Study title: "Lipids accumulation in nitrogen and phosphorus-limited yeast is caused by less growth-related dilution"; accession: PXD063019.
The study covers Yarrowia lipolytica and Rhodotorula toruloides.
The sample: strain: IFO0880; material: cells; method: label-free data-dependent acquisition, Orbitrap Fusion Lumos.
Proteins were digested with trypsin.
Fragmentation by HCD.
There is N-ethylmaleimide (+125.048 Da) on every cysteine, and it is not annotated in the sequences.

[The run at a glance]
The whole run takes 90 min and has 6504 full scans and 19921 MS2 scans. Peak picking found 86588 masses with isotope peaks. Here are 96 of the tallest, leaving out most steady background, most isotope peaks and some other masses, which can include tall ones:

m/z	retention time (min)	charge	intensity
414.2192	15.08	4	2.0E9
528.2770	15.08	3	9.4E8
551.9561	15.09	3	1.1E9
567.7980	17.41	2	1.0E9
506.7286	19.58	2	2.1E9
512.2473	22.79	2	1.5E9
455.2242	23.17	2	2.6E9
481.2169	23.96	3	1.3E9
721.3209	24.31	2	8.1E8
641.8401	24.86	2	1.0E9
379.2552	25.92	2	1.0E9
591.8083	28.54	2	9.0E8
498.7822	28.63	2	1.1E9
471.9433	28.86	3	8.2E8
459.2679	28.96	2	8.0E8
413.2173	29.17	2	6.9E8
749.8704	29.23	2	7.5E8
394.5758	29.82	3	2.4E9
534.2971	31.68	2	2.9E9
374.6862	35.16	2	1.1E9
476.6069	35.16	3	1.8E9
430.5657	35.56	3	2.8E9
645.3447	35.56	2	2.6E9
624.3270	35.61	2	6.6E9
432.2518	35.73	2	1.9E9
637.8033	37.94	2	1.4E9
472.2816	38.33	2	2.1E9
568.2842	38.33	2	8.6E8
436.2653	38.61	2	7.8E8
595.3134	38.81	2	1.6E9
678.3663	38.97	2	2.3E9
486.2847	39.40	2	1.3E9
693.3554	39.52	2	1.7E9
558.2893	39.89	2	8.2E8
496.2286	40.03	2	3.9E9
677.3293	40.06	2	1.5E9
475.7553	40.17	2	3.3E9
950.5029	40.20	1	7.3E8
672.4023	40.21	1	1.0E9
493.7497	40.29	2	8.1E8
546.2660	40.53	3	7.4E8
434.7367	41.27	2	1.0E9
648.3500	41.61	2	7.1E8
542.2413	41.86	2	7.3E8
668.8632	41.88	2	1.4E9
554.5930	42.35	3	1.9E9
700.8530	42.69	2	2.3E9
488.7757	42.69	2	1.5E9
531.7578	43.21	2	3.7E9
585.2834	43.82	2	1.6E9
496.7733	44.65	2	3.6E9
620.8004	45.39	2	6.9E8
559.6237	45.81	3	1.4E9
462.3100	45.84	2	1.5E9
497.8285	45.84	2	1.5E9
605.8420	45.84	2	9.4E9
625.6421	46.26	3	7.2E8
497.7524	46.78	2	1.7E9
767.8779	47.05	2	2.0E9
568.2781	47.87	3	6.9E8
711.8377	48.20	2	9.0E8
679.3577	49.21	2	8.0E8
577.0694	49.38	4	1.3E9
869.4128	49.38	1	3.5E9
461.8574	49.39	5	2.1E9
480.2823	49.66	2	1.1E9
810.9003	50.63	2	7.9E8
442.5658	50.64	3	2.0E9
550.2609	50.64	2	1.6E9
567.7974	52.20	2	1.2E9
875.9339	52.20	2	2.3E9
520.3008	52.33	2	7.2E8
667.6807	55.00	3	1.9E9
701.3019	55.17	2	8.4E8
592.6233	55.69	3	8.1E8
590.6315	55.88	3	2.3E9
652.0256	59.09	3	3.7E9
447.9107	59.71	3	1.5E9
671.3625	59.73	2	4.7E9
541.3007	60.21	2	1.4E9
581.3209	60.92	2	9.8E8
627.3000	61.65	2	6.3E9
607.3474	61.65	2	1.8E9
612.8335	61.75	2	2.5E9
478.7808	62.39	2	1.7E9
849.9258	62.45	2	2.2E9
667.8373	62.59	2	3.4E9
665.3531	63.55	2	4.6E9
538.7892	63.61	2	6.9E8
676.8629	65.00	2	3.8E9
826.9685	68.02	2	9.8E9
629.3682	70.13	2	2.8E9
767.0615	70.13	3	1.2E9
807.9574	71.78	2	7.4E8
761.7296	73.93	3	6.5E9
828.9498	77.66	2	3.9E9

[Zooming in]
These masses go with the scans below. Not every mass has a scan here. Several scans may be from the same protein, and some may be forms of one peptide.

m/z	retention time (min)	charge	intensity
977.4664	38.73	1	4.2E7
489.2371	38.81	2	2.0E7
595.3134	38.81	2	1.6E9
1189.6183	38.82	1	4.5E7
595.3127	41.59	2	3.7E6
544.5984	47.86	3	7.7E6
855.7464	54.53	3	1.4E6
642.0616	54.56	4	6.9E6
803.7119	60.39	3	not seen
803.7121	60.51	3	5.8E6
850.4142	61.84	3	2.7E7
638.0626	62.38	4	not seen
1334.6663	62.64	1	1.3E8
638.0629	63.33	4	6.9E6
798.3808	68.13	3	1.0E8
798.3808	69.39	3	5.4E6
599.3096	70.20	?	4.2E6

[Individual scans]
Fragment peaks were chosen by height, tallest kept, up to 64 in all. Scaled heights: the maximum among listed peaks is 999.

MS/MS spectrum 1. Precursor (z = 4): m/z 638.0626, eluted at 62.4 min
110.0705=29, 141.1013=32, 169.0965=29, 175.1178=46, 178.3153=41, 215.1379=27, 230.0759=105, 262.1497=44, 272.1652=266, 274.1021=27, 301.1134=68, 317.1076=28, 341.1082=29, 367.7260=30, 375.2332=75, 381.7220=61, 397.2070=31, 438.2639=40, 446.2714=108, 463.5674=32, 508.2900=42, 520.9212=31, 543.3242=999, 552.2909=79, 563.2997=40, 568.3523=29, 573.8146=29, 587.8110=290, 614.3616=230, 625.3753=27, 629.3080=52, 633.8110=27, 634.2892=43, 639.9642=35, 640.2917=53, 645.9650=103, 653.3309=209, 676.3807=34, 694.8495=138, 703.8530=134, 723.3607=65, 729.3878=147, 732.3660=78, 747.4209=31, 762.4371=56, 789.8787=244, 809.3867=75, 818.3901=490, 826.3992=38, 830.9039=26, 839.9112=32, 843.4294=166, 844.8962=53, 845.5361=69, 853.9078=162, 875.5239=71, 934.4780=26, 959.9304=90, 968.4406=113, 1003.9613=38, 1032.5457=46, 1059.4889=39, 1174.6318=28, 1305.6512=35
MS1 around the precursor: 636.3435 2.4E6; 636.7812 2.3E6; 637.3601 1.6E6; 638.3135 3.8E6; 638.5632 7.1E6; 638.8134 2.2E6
Suggested sequence: RLQGLGHLCAMTGDGANDAPALSR, probability 0.99
Identified fragments:
110.0705 imm. H
141.1013 int(AP-CO)
169.0965 int(AP)
175.1178 y1
230.0759 int(ND)
262.1497 y2
272.1652 y5 2+
274.1021 int(TGD)
301.1134 int(AND)
375.2332 y3
381.7220 b7 2+
438.2639 b8 2+
446.2714 y4
543.3242 y5
552.2909 b9 2+
568.3523 b5
587.8110 b10 2+
614.3616 y6
625.3753 b6
633.8110 prec-NH3 4+
645.9650 b18 3+
653.3309 b11 2+
694.8495 b12-H2O 2+
703.8530 b12 2+
723.3607 b13-H2O 2+
729.3878 y7
732.3660 b13 2+
762.4371 b7
789.8787 b14 2+
809.3867 b15-H2O 2+
818.3901 b15 2+
826.3992 y8-NH3
843.4294 y8
844.8962 b16-H2O 2+
853.9078 b16 2+
875.5239 b8
959.9304 b18-NH3 2+
968.4406 b18 2+
1003.9613 b19 2+
1305.6512 b11

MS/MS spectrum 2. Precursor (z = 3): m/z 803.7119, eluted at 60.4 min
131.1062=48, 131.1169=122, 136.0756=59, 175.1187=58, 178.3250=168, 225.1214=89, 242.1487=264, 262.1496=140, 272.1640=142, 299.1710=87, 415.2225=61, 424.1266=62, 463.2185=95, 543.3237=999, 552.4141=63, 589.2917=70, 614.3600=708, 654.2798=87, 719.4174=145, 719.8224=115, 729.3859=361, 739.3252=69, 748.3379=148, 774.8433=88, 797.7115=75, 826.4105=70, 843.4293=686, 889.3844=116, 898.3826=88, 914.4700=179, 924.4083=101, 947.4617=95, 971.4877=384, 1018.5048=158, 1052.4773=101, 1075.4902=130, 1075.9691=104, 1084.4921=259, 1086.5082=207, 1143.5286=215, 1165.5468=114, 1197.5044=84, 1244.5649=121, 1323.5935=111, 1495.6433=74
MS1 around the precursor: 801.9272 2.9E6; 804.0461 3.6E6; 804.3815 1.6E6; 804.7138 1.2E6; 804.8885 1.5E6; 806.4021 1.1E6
Compared with scan 1, this peptide measures about 140.11 Da lighter. Shared peaks include that scan's y1, y2, y5, y5 2+, y6, y7 and y8. Shifted by that mass, divided by the ion's charge: scan 1's b11 to 1165.5468 (b10 here), b14 2+ to 719.8224 (b13 2+ here), b15 2+ to 748.3379 (b14 2+ here), b18 2+ to 898.3826 (b17 2+ here).
Suggested sequence: LQGLGHLCAM[+15.9949]TGDGANDAPALSR, probability 0.99
Identified fragments:
175.1187 y1
225.1214 b2-NH3
242.1487 b2
262.1496 y2
272.1640 y5 2+
299.1710 b3
543.3237 y5
614.3600 y6
719.4174 b7
719.8224 b13 2+
729.3859 y7
739.3252 b14-H2O 2+
748.3379 b14 2+
774.8433 b15-H2O 2+
797.7115 prec-H2O 3+
826.4105 y8-NH3
843.4293 y8
889.3844 b17-H2O 2+
898.3826 b17 2+
914.4700 y9
947.4617 b8
971.4877 y10
1018.5048 b9
1075.4902 y21-H2O 2+
1075.9691 y21-NH3 2+
1084.4921 y21 2+
1086.5082 y11
1143.5286 y12
1165.5468 b10
1244.5649 y13
1323.5935 b12
1495.6433 b14

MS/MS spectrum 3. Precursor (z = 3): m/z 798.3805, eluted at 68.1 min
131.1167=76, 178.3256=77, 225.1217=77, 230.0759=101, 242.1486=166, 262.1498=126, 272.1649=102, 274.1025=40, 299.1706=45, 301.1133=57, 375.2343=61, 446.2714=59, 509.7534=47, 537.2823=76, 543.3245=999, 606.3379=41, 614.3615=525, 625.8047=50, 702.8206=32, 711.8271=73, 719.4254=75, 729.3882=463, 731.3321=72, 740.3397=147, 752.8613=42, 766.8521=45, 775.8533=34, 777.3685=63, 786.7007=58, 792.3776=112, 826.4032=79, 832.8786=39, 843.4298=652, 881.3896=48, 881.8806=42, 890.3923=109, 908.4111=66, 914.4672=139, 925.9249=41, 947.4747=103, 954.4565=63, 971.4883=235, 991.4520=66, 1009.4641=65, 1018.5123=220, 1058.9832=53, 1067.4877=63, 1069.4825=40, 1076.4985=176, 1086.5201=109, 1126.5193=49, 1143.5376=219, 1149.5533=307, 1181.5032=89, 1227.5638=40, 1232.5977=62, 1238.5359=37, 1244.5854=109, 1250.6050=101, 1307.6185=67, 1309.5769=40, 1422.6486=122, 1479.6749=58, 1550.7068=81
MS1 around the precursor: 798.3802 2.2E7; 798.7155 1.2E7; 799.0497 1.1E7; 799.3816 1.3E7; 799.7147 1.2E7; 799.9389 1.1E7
Compared with scan 2, this peptide measures about 15.99 Da lighter. The peaks in common include scan 2's y6, y7, y8, y9, y10, y11, y12 and y13. Moved by the same mass, divided by the ion's charge: scan 2's b10 to 1149.5533, b12 to 1307.6185, b13 2+ to 711.8271, b14 to 1479.6749, b14 2+ to 740.3397.
Suggested sequence: LQGLGHLCAMTGDGANDAPALSR, probability 0.99
Identified fragments:
225.1217 b2-NH3
230.0759 int(ND)
242.1486 b2
262.1498 y2
272.1649 y5 2+
274.1025 int(TGD)
299.1706 b3
301.1133 int(AND)
375.2343 y3
446.2714 y4
543.3245 y5
606.3379 b6
614.3615 y6
625.8047 b11 2+
702.8206 b13-H2O 2+
711.8271 b13 2+
719.4254 b7
729.3882 y7
731.3321 b14-H2O 2+
740.3397 b14 2+
766.8521 b15-H2O 2+
775.8533 b15 2+
792.3776 prec-H2O 3+
826.4032 y8-NH3
832.8786 b16 2+
843.4298 y8
881.3896 b17-H2O 2+
881.8806 b17-NH3 2+
890.3923 b17 2+
914.4672 y9
947.4747 b8
954.4565 y10-NH3
971.4883 y10
991.4520 y19 2+
1018.5123 b9
1067.4877 y21-H2O 2+
1069.4825 y11-NH3
1076.4985 y21 2+
1086.5201 y11
1126.5193 y12-NH3
1143.5376 y12
1149.5533 b10
1227.5638 y13-NH3
1232.5977 b11-H2O
1244.5854 y13
1250.6050 b11
1307.6185 b12
1422.6486 b13
1479.6749 b14
1550.7068 b15

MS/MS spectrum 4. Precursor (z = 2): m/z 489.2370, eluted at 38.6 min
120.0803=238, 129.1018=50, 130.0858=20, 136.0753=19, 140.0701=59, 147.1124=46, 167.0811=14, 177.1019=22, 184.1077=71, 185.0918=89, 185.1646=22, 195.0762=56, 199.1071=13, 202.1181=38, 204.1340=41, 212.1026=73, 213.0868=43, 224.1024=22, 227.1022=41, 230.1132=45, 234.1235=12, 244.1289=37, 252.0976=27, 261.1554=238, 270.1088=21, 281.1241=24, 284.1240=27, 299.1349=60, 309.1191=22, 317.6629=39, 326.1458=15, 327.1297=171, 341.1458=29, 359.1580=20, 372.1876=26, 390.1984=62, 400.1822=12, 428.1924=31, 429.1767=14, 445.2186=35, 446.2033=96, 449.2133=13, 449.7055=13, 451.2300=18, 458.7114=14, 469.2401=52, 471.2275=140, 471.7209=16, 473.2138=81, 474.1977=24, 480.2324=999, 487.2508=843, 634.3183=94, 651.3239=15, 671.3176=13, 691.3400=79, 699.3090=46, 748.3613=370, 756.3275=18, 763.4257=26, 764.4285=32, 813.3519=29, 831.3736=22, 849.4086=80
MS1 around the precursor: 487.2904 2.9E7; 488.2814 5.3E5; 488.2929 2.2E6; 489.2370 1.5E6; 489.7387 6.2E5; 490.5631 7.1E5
Suggested sequence: QTGGFPEGGK, probability 0.99
Identified fragments:
120.0803 imm. F
129.1018 y1-H2O
130.0858 y1-NH3
147.1124 y1
199.1071 int(PE-CO)
202.1181 a2
204.1340 y2
212.1026 b2-H2O
213.0868 b2-NH3
227.1022 int(PE)
230.1132 b2
244.1289 y5 2+
261.1554 y3
270.1088 b3-NH3
284.1240 int(PEG)
317.6629 y6 2+
326.1458 b4-H2O
327.1297 b4-NH3
341.1458 int(PEGG)
372.1876 y4-H2O
390.1984 y4
469.2401 y5-H2O
473.2138 b5-H2O
474.1977 b5-NH3
480.2324 prec-H2O 2+
487.2508 y5
634.3183 y6
691.3400 y7
699.3090 b7-H2O
748.3613 y8
756.3275 b8-H2O
813.3519 b9-H2O
849.4086 y9

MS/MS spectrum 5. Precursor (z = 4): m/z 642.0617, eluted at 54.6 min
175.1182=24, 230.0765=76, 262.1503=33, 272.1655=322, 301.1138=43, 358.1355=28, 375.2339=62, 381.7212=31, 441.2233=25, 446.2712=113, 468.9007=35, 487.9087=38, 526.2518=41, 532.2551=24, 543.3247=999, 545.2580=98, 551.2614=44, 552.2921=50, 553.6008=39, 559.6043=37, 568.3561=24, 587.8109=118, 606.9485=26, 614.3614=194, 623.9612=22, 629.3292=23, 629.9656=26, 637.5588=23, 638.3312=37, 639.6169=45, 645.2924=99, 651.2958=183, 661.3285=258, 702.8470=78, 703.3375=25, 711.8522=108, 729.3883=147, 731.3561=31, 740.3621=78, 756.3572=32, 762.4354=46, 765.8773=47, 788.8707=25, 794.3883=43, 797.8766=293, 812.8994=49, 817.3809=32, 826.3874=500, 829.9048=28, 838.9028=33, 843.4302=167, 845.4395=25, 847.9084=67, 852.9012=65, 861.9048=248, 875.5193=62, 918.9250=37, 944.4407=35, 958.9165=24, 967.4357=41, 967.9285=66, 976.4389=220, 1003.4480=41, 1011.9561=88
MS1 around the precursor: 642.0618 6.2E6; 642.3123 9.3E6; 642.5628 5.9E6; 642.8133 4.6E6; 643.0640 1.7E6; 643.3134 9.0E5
Against scan 1, the neutral mass is about 16.00 Da heavier. Recurring here: that scan's y2, y3, y4, y5, y5 2+, y6, y7 and y8. Shifted by that mass, divided by the ion's charge: that scan's b11 2+ to 661.3285, b12 2+ to 711.8522, b13 2+ to 740.3621, b14 2+ to 797.8766, b15 2+ to 826.3874.
Suggested sequence: RLQGLGHLCAM[+15.9949]TGDGANDAPALSR, probability 0.99
Identified fragments:
175.1182 y1
230.0765 int(ND)
262.1503 y2
272.1655 y5 2+
301.1138 int(AND)
358.1355 int(DGAN)
375.2339 y3
381.7212 b7 2+
441.2233 b11 3+
446.2712 y4
532.2551 b14 3+
543.3247 y5
551.2614 b15 3+
552.2921 b9 2+
568.3561 b5
587.8109 b10 2+
614.3614 y6
637.5588 prec-H2O 4+
651.2958 b18 3+
661.3285 b11 2+
702.8470 b12-H2O 2+
703.3375 b12-NH3 2+
711.8522 b12 2+
729.3883 y7
731.3561 b13-H2O 2+
740.3621 b13 2+
762.4354 b7
788.8707 b14-H2O 2+
797.8766 b14 2+
817.3809 b15-H2O 2+
826.3874 b15 2+
843.4302 y8
852.9012 b16-H2O 2+
861.9048 b16 2+
875.5193 b8
918.9250 b17 2+
967.4357 b18-H2O 2+
967.9285 b18-NH3 2+
976.4389 b18 2+
1003.4480 b19-NH3 2+
1011.9561 b19 2+

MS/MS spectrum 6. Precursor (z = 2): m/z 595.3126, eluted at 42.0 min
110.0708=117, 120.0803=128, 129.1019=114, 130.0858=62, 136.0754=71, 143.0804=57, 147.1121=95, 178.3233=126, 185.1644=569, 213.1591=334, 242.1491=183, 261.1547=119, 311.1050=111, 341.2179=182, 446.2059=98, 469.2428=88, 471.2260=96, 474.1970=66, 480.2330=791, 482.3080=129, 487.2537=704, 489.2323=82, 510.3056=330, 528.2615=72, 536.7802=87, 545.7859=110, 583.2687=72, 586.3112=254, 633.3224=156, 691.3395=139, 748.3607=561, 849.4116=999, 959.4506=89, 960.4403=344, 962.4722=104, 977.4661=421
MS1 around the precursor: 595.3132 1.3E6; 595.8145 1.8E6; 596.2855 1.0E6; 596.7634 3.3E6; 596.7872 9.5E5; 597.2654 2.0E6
Relative to scan 4, the neutral mass is about 212.15 Da heavier. The peaks in common include scan 4's y1, y3, y5, y7, y8 and y9.
Suggested sequence: VLQTGGFPEGGK, probability 0.99
Identified fragments:
120.0803 imm. F
129.1019 y1-H2O
130.0858 y1-NH3
147.1121 y1
185.1644 a2
213.1591 b2
242.1491 int(LQ)
261.1547 y3
341.2179 b3
469.2428 y5-H2O
480.2330 y10-H2O 2+
487.2537 y5
489.2323 y10 2+
586.3112 prec-H2O 2+
691.3395 y7
748.3607 y8
849.4116 y9
959.4506 y10-H2O
960.4403 y10-NH3
977.4661 y10

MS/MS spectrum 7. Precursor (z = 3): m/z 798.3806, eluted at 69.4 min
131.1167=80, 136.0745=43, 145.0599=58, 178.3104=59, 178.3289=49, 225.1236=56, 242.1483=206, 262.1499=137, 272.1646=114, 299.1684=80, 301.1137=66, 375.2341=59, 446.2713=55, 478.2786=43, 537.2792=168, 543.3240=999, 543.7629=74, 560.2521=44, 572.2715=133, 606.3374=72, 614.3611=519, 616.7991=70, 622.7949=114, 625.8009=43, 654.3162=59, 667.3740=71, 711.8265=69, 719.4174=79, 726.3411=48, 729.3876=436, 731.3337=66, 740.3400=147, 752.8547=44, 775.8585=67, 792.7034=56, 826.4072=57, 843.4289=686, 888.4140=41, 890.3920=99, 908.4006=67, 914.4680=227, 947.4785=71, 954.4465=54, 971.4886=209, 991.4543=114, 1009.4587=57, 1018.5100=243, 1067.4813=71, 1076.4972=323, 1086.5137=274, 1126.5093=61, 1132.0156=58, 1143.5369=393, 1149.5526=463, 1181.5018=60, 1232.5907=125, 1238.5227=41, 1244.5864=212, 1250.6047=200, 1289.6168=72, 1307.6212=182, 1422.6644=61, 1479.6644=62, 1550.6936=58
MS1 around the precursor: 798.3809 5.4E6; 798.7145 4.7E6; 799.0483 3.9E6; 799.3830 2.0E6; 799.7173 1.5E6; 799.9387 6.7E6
The same precursor as scan 3. Shared peaks include scan 3's y8, y9, y10, y11, y12, y13, y19 2+ and y21 2+.
Suggested sequence: LQGLGHLCAMTGDGANDAPALSR, probability 0.99
Identified fragments:
225.1236 b2-NH3
242.1483 b2
262.1499 y2
272.1646 y5 2+
299.1684 b3
301.1137 int(AND)
375.2341 y3
446.2713 y4
543.3240 y5
543.7629 y11 2+
572.2715 y12 2+
606.3374 b6
614.3611 y6
616.7991 b11-H2O 2+
622.7949 y13 2+
625.8009 b11 2+
654.3162 b12 2+
711.8265 b13 2+
719.4174 b7
729.3876 y7
731.3337 b14-H2O 2+
740.3400 b14 2+
775.8585 b15 2+
792.7034 prec-NH3 3+
826.4072 y8-NH3
843.4289 y8
890.3920 b17 2+
914.4680 y9
947.4785 b8
971.4886 y10
991.4543 y19 2+
1018.5100 b9
1067.4813 y21-H2O 2+
1076.4972 y21 2+
1086.5137 y11
1126.5093 y12-NH3
1132.0156 y22-NH3 2+
1143.5369 y12
1149.5526 b10
1232.5907 b11-H2O
1244.5864 y13
1250.6047 b11
1289.6168 b12-H2O
1307.6212 b12
1479.6644 b14
1550.6936 b15

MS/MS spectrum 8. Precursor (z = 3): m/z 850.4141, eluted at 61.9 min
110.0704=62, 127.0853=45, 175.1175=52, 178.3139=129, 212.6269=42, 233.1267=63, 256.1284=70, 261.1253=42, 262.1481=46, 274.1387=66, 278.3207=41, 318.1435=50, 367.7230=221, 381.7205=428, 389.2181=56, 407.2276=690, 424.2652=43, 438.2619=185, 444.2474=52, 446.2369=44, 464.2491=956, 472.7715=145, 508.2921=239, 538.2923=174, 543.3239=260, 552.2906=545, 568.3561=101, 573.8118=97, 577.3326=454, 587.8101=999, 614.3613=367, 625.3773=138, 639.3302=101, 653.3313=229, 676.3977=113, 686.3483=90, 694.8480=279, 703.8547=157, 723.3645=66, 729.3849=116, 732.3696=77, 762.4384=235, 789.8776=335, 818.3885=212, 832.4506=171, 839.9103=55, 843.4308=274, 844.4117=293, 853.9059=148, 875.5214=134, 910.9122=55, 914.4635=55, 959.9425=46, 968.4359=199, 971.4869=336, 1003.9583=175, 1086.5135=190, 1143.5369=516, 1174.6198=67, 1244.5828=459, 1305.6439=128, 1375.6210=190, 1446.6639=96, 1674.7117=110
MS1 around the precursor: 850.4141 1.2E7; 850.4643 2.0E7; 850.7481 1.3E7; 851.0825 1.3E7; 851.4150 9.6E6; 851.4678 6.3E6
The same neutral mass as scan 1, at another charge. The peaks in common include scan 1's b18 2+, b19 2+, y1, y2, y5, y6, y7 and y8.
Suggested sequence: RLQGLGHLCAMTGDGANDAPALSR, probability 0.99
Identified fragments:
110.0704 imm. H
127.0853 b2-NH3 2+
175.1175 y1
262.1481 y2
381.7205 b7 2+
438.2619 b8 2+
543.3239 y5
552.2906 b9 2+
568.3561 b5
587.8101 b10 2+
614.3613 y6
625.3773 b6
653.3313 b11 2+
694.8480 b12-H2O 2+
703.8547 b12 2+
723.3645 b13-H2O 2+
729.3849 y7
732.3696 b13 2+
762.4384 b7
789.8776 b14 2+
818.3885 b15 2+
843.4308 y8
844.4117 prec-H2O 3+
853.9059 b16 2+
875.5214 b8
914.4635 y9
968.4359 b18 2+
971.4869 y10
1003.9583 b19 2+
1086.5135 y11
1143.5369 y12
1174.6198 b10
1244.5828 y13
1305.6439 b11
1375.6210 y14
1446.6639 y15
1674.7117 y16

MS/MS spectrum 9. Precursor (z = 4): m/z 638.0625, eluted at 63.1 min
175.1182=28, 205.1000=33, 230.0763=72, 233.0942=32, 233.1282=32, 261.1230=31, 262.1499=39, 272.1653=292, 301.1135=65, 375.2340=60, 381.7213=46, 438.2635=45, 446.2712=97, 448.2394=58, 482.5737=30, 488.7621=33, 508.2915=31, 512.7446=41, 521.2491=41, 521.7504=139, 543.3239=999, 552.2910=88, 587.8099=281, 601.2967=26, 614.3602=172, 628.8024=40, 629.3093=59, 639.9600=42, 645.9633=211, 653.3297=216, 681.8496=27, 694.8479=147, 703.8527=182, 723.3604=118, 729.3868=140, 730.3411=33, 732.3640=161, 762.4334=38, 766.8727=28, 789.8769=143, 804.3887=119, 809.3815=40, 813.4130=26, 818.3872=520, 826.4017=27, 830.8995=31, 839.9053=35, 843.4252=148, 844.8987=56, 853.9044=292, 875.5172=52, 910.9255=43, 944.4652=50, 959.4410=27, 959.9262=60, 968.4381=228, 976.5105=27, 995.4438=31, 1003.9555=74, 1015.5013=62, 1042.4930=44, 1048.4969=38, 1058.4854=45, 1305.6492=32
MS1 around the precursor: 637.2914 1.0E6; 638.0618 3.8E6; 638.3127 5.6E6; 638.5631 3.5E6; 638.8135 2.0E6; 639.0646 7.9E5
Same precursor as scan 1. The peaks in common include scan 1's y2, y3, y4, y5, y5 2+, y6, y7 and y8.
Suggested sequence: RLQGLGHLCAMTGDGANDAPALSR, probability 0.99
Identified fragments:
175.1182 y1
205.1000 int(MT-CO)
230.0763 int(ND)
233.0942 int(MT)
262.1499 y2
272.1653 y5 2+
301.1135 int(AND)
375.2340 y3
381.7213 b7 2+
438.2635 b8 2+
446.2712 y4
543.3239 y5
552.2910 b9 2+
587.8099 b10 2+
614.3602 y6
645.9633 b18 3+
653.3297 b11 2+
694.8479 b12-H2O 2+
703.8527 b12 2+
723.3604 b13-H2O 2+
729.3868 y7
732.3640 b13 2+
762.4334 b7
789.8769 b14 2+
809.3815 b15-H2O 2+
818.3872 b15 2+
826.4017 y8-NH3
843.4252 y8
844.8987 b16-H2O 2+
853.9044 b16 2+
875.5172 b8
910.9255 b17 2+
959.4410 b18-H2O 2+
959.9262 b18-NH3 2+
968.4381 b18 2+
995.4438 b19-NH3 2+
1003.9555 b19 2+
1305.6492 b11

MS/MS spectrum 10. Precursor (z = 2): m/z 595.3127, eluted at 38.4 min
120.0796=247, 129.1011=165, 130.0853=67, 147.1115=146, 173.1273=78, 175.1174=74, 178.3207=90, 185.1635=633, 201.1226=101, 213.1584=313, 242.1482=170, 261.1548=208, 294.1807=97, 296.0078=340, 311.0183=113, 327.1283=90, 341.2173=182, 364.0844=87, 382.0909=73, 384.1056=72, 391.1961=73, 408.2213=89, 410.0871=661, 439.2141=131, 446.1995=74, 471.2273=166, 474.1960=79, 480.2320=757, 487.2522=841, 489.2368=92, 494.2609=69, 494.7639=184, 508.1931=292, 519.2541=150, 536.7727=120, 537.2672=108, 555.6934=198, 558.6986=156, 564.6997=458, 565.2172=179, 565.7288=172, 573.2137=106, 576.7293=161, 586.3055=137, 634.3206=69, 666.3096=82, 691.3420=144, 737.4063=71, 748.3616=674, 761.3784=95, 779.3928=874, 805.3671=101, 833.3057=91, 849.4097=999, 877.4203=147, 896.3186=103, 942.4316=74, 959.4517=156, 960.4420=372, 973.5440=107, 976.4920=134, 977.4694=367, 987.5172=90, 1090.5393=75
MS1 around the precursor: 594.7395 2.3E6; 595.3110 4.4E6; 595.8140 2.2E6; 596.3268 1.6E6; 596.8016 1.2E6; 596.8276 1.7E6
Same precursor as scan 6, but 4 min earlier. Recurring here: scan 6's y1, y3, y5, y7, y8, y9, y10 and y10 2+.
Suggested sequence: VLQTGGFPEGGK, probability 0.99
Identified fragments:
120.0796 imm. F
129.1011 y1-H2O
130.0853 y1-NH3
147.1115 y1
185.1635 a2
213.1584 b2
242.1482 int(LQ)
261.1548 y3
341.2173 b3
480.2320 y10-H2O 2+
487.2522 y5
489.2368 y10 2+
536.7727 y11-H2O 2+
537.2672 y11-NH3 2+
586.3055 prec-H2O 2+
634.3206 y6
691.3420 y7
748.3616 y8
849.4097 y9
959.4517 y10-H2O
960.4420 y10-NH3
977.4694 y10
1090.5393 y11

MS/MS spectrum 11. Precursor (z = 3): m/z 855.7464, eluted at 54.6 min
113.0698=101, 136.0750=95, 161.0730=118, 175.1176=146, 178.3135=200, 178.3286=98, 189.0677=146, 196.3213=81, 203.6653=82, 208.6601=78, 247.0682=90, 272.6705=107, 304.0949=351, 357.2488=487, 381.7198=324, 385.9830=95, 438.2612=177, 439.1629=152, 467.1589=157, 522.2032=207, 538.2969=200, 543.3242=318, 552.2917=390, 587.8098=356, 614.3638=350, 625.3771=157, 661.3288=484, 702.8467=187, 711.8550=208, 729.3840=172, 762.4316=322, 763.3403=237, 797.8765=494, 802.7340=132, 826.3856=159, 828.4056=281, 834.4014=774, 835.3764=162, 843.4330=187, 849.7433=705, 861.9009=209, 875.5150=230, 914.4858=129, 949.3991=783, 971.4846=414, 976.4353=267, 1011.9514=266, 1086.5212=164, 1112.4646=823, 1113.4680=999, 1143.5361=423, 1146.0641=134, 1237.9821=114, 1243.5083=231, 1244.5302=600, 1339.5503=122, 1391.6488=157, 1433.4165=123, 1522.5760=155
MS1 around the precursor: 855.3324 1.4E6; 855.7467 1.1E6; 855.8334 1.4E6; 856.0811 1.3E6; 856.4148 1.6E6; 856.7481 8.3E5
Same neutral mass as scan 5, at another charge and at about the same time. Shared peaks include scan 5's b16 2+, b18 2+, b19 2+, y1, y5, y6, y7 and y8.
Suggested sequence: RLQGLGHLCAM[+15.9949]TGDGANDAPALSR, probability 0.99
Identified fragments:
175.1176 y1
381.7198 b7 2+
438.2612 b8 2+
543.3242 y5
552.2917 b9 2+
587.8098 b10 2+
614.3638 y6
625.3771 b6
661.3288 b11 2+
702.8467 b12-H2O 2+
711.8550 b12 2+
729.3840 y7
762.4316 b7
797.8765 b14 2+
826.3856 b15 2+
843.4330 y8
849.7433 prec-H2O 3+
861.9009 b16 2+
875.5150 b8
914.4858 y9
971.4846 y10
976.4353 b18 2+
1011.9514 b19 2+
1086.5212 y11
1143.5361 y12
1391.6488 y14

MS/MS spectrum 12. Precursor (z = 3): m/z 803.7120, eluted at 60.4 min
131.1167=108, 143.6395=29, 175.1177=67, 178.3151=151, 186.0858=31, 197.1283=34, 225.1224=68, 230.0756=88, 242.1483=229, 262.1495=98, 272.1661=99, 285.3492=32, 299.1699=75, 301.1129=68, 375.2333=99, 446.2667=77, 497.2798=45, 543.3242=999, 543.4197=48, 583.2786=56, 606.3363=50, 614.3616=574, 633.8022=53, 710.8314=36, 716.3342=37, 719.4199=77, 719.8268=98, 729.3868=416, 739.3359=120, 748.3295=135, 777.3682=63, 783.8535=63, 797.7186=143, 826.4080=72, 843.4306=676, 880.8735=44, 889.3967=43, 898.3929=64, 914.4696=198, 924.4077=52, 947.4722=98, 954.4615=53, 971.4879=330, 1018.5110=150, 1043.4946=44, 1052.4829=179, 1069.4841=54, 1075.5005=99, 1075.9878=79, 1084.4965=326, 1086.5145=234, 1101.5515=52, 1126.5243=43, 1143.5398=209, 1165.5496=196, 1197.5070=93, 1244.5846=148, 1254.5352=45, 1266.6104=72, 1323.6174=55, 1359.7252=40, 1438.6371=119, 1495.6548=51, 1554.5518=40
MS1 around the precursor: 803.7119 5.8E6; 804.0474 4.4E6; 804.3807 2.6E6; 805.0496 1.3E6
The same precursor as scan 2 and at about the same time. Recurring here: that scan's y7, y8, y9, y10, y11, y12, y13 and y21 2+.
Suggested sequence: LQGLGHLCAM[+15.9949]TGDGANDAPALSR, probability 0.99
Identified fragments:
175.1177 y1
186.0858 int(QG)
225.1224 b2-NH3
230.0756 int(ND)
242.1483 b2
262.1495 y2
272.1661 y5 2+
299.1699 b3
301.1129 int(AND)
375.2333 y3
446.2667 y4
543.3242 y5
583.2786 b10 2+
606.3363 b6
614.3616 y6
633.8022 b11 2+
719.4199 b7
719.8268 b13 2+
729.3868 y7
739.3359 b14-H2O 2+
748.3295 b14 2+
783.8535 b15 2+
797.7186 prec-H2O 3+
826.4080 y8-NH3
843.4306 y8
889.3967 b17-H2O 2+
898.3929 b17 2+
914.4696 y9
947.4722 b8
954.4615 y10-NH3
971.4879 y10
1018.5110 b9
1069.4841 y11-NH3
1075.5005 y21-H2O 2+
1075.9878 y21-NH3 2+
1084.4965 y21 2+
1086.5145 y11
1101.5515 b10-CH4SO
1126.5243 y12-NH3
1143.5398 y12
1165.5496 b10
1244.5846 y13
1266.6104 b11
1323.6174 b12
1438.6371 b13
1495.6548 b14

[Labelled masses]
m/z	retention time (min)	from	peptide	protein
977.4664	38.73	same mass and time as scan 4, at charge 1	QTGGFPEGGK	Plasma membrane ATPase (A0A0K3C9M6)
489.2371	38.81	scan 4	QTGGFPEGGK	Plasma membrane ATPase (A0A0K3C9M6)
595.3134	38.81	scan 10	VLQTGGFPEGGK	Plasma membrane ATPase (A0A0K3C9M6)
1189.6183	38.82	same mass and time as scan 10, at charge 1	VLQTGGFPEGGK	Plasma membrane ATPase (A0A0K3C9M6)
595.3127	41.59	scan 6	VLQTGGFPEGGK	Plasma membrane ATPase (A0A0K3C9M6)
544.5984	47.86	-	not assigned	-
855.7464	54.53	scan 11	RLQGLGHLCAM[+15.9949]TGDGANDAPALSR	Plasma membrane ATPase (A0A0K3C9M6)
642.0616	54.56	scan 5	RLQGLGHLCAM[+15.9949]TGDGANDAPALSR	Plasma membrane ATPase (A0A0K3C9M6)
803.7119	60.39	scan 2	LQGLGHLCAM[+15.9949]TGDGANDAPALSR	Plasma membrane ATPase (A0A0K3C9M6)
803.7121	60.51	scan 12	LQGLGHLCAM[+15.9949]TGDGANDAPALSR	Plasma membrane ATPase (A0A0K3C9M6)
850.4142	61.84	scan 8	RLQGLGHLCAMTGDGANDAPALSR	Plasma membrane ATPase (A0A0K3C9M6)
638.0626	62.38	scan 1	RLQGLGHLCAMTGDGANDAPALSR	Plasma membrane ATPase (A0A0K3C9M6)
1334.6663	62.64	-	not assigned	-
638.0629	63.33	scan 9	RLQGLGHLCAMTGDGANDAPALSR	Plasma membrane ATPase (A0A0K3C9M6)
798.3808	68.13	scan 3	LQGLGHLCAMTGDGANDAPALSR	Plasma membrane ATPase (A0A0K3C9M6)
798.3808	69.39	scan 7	LQGLGHLCAMTGDGANDAPALSR	Plasma membrane ATPase (A0A0K3C9M6)
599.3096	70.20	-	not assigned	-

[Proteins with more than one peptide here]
- Scans 1, 2, 3, 4, 5, 6, 7, 8, 9, 10, 11 and 12: 4 peptides of Plasma membrane ATPase (FGENESH: predicted gene_4.96, A0A0K3C9M6). These scans cover residues 614-625 and 653-676 of its 1001 residues.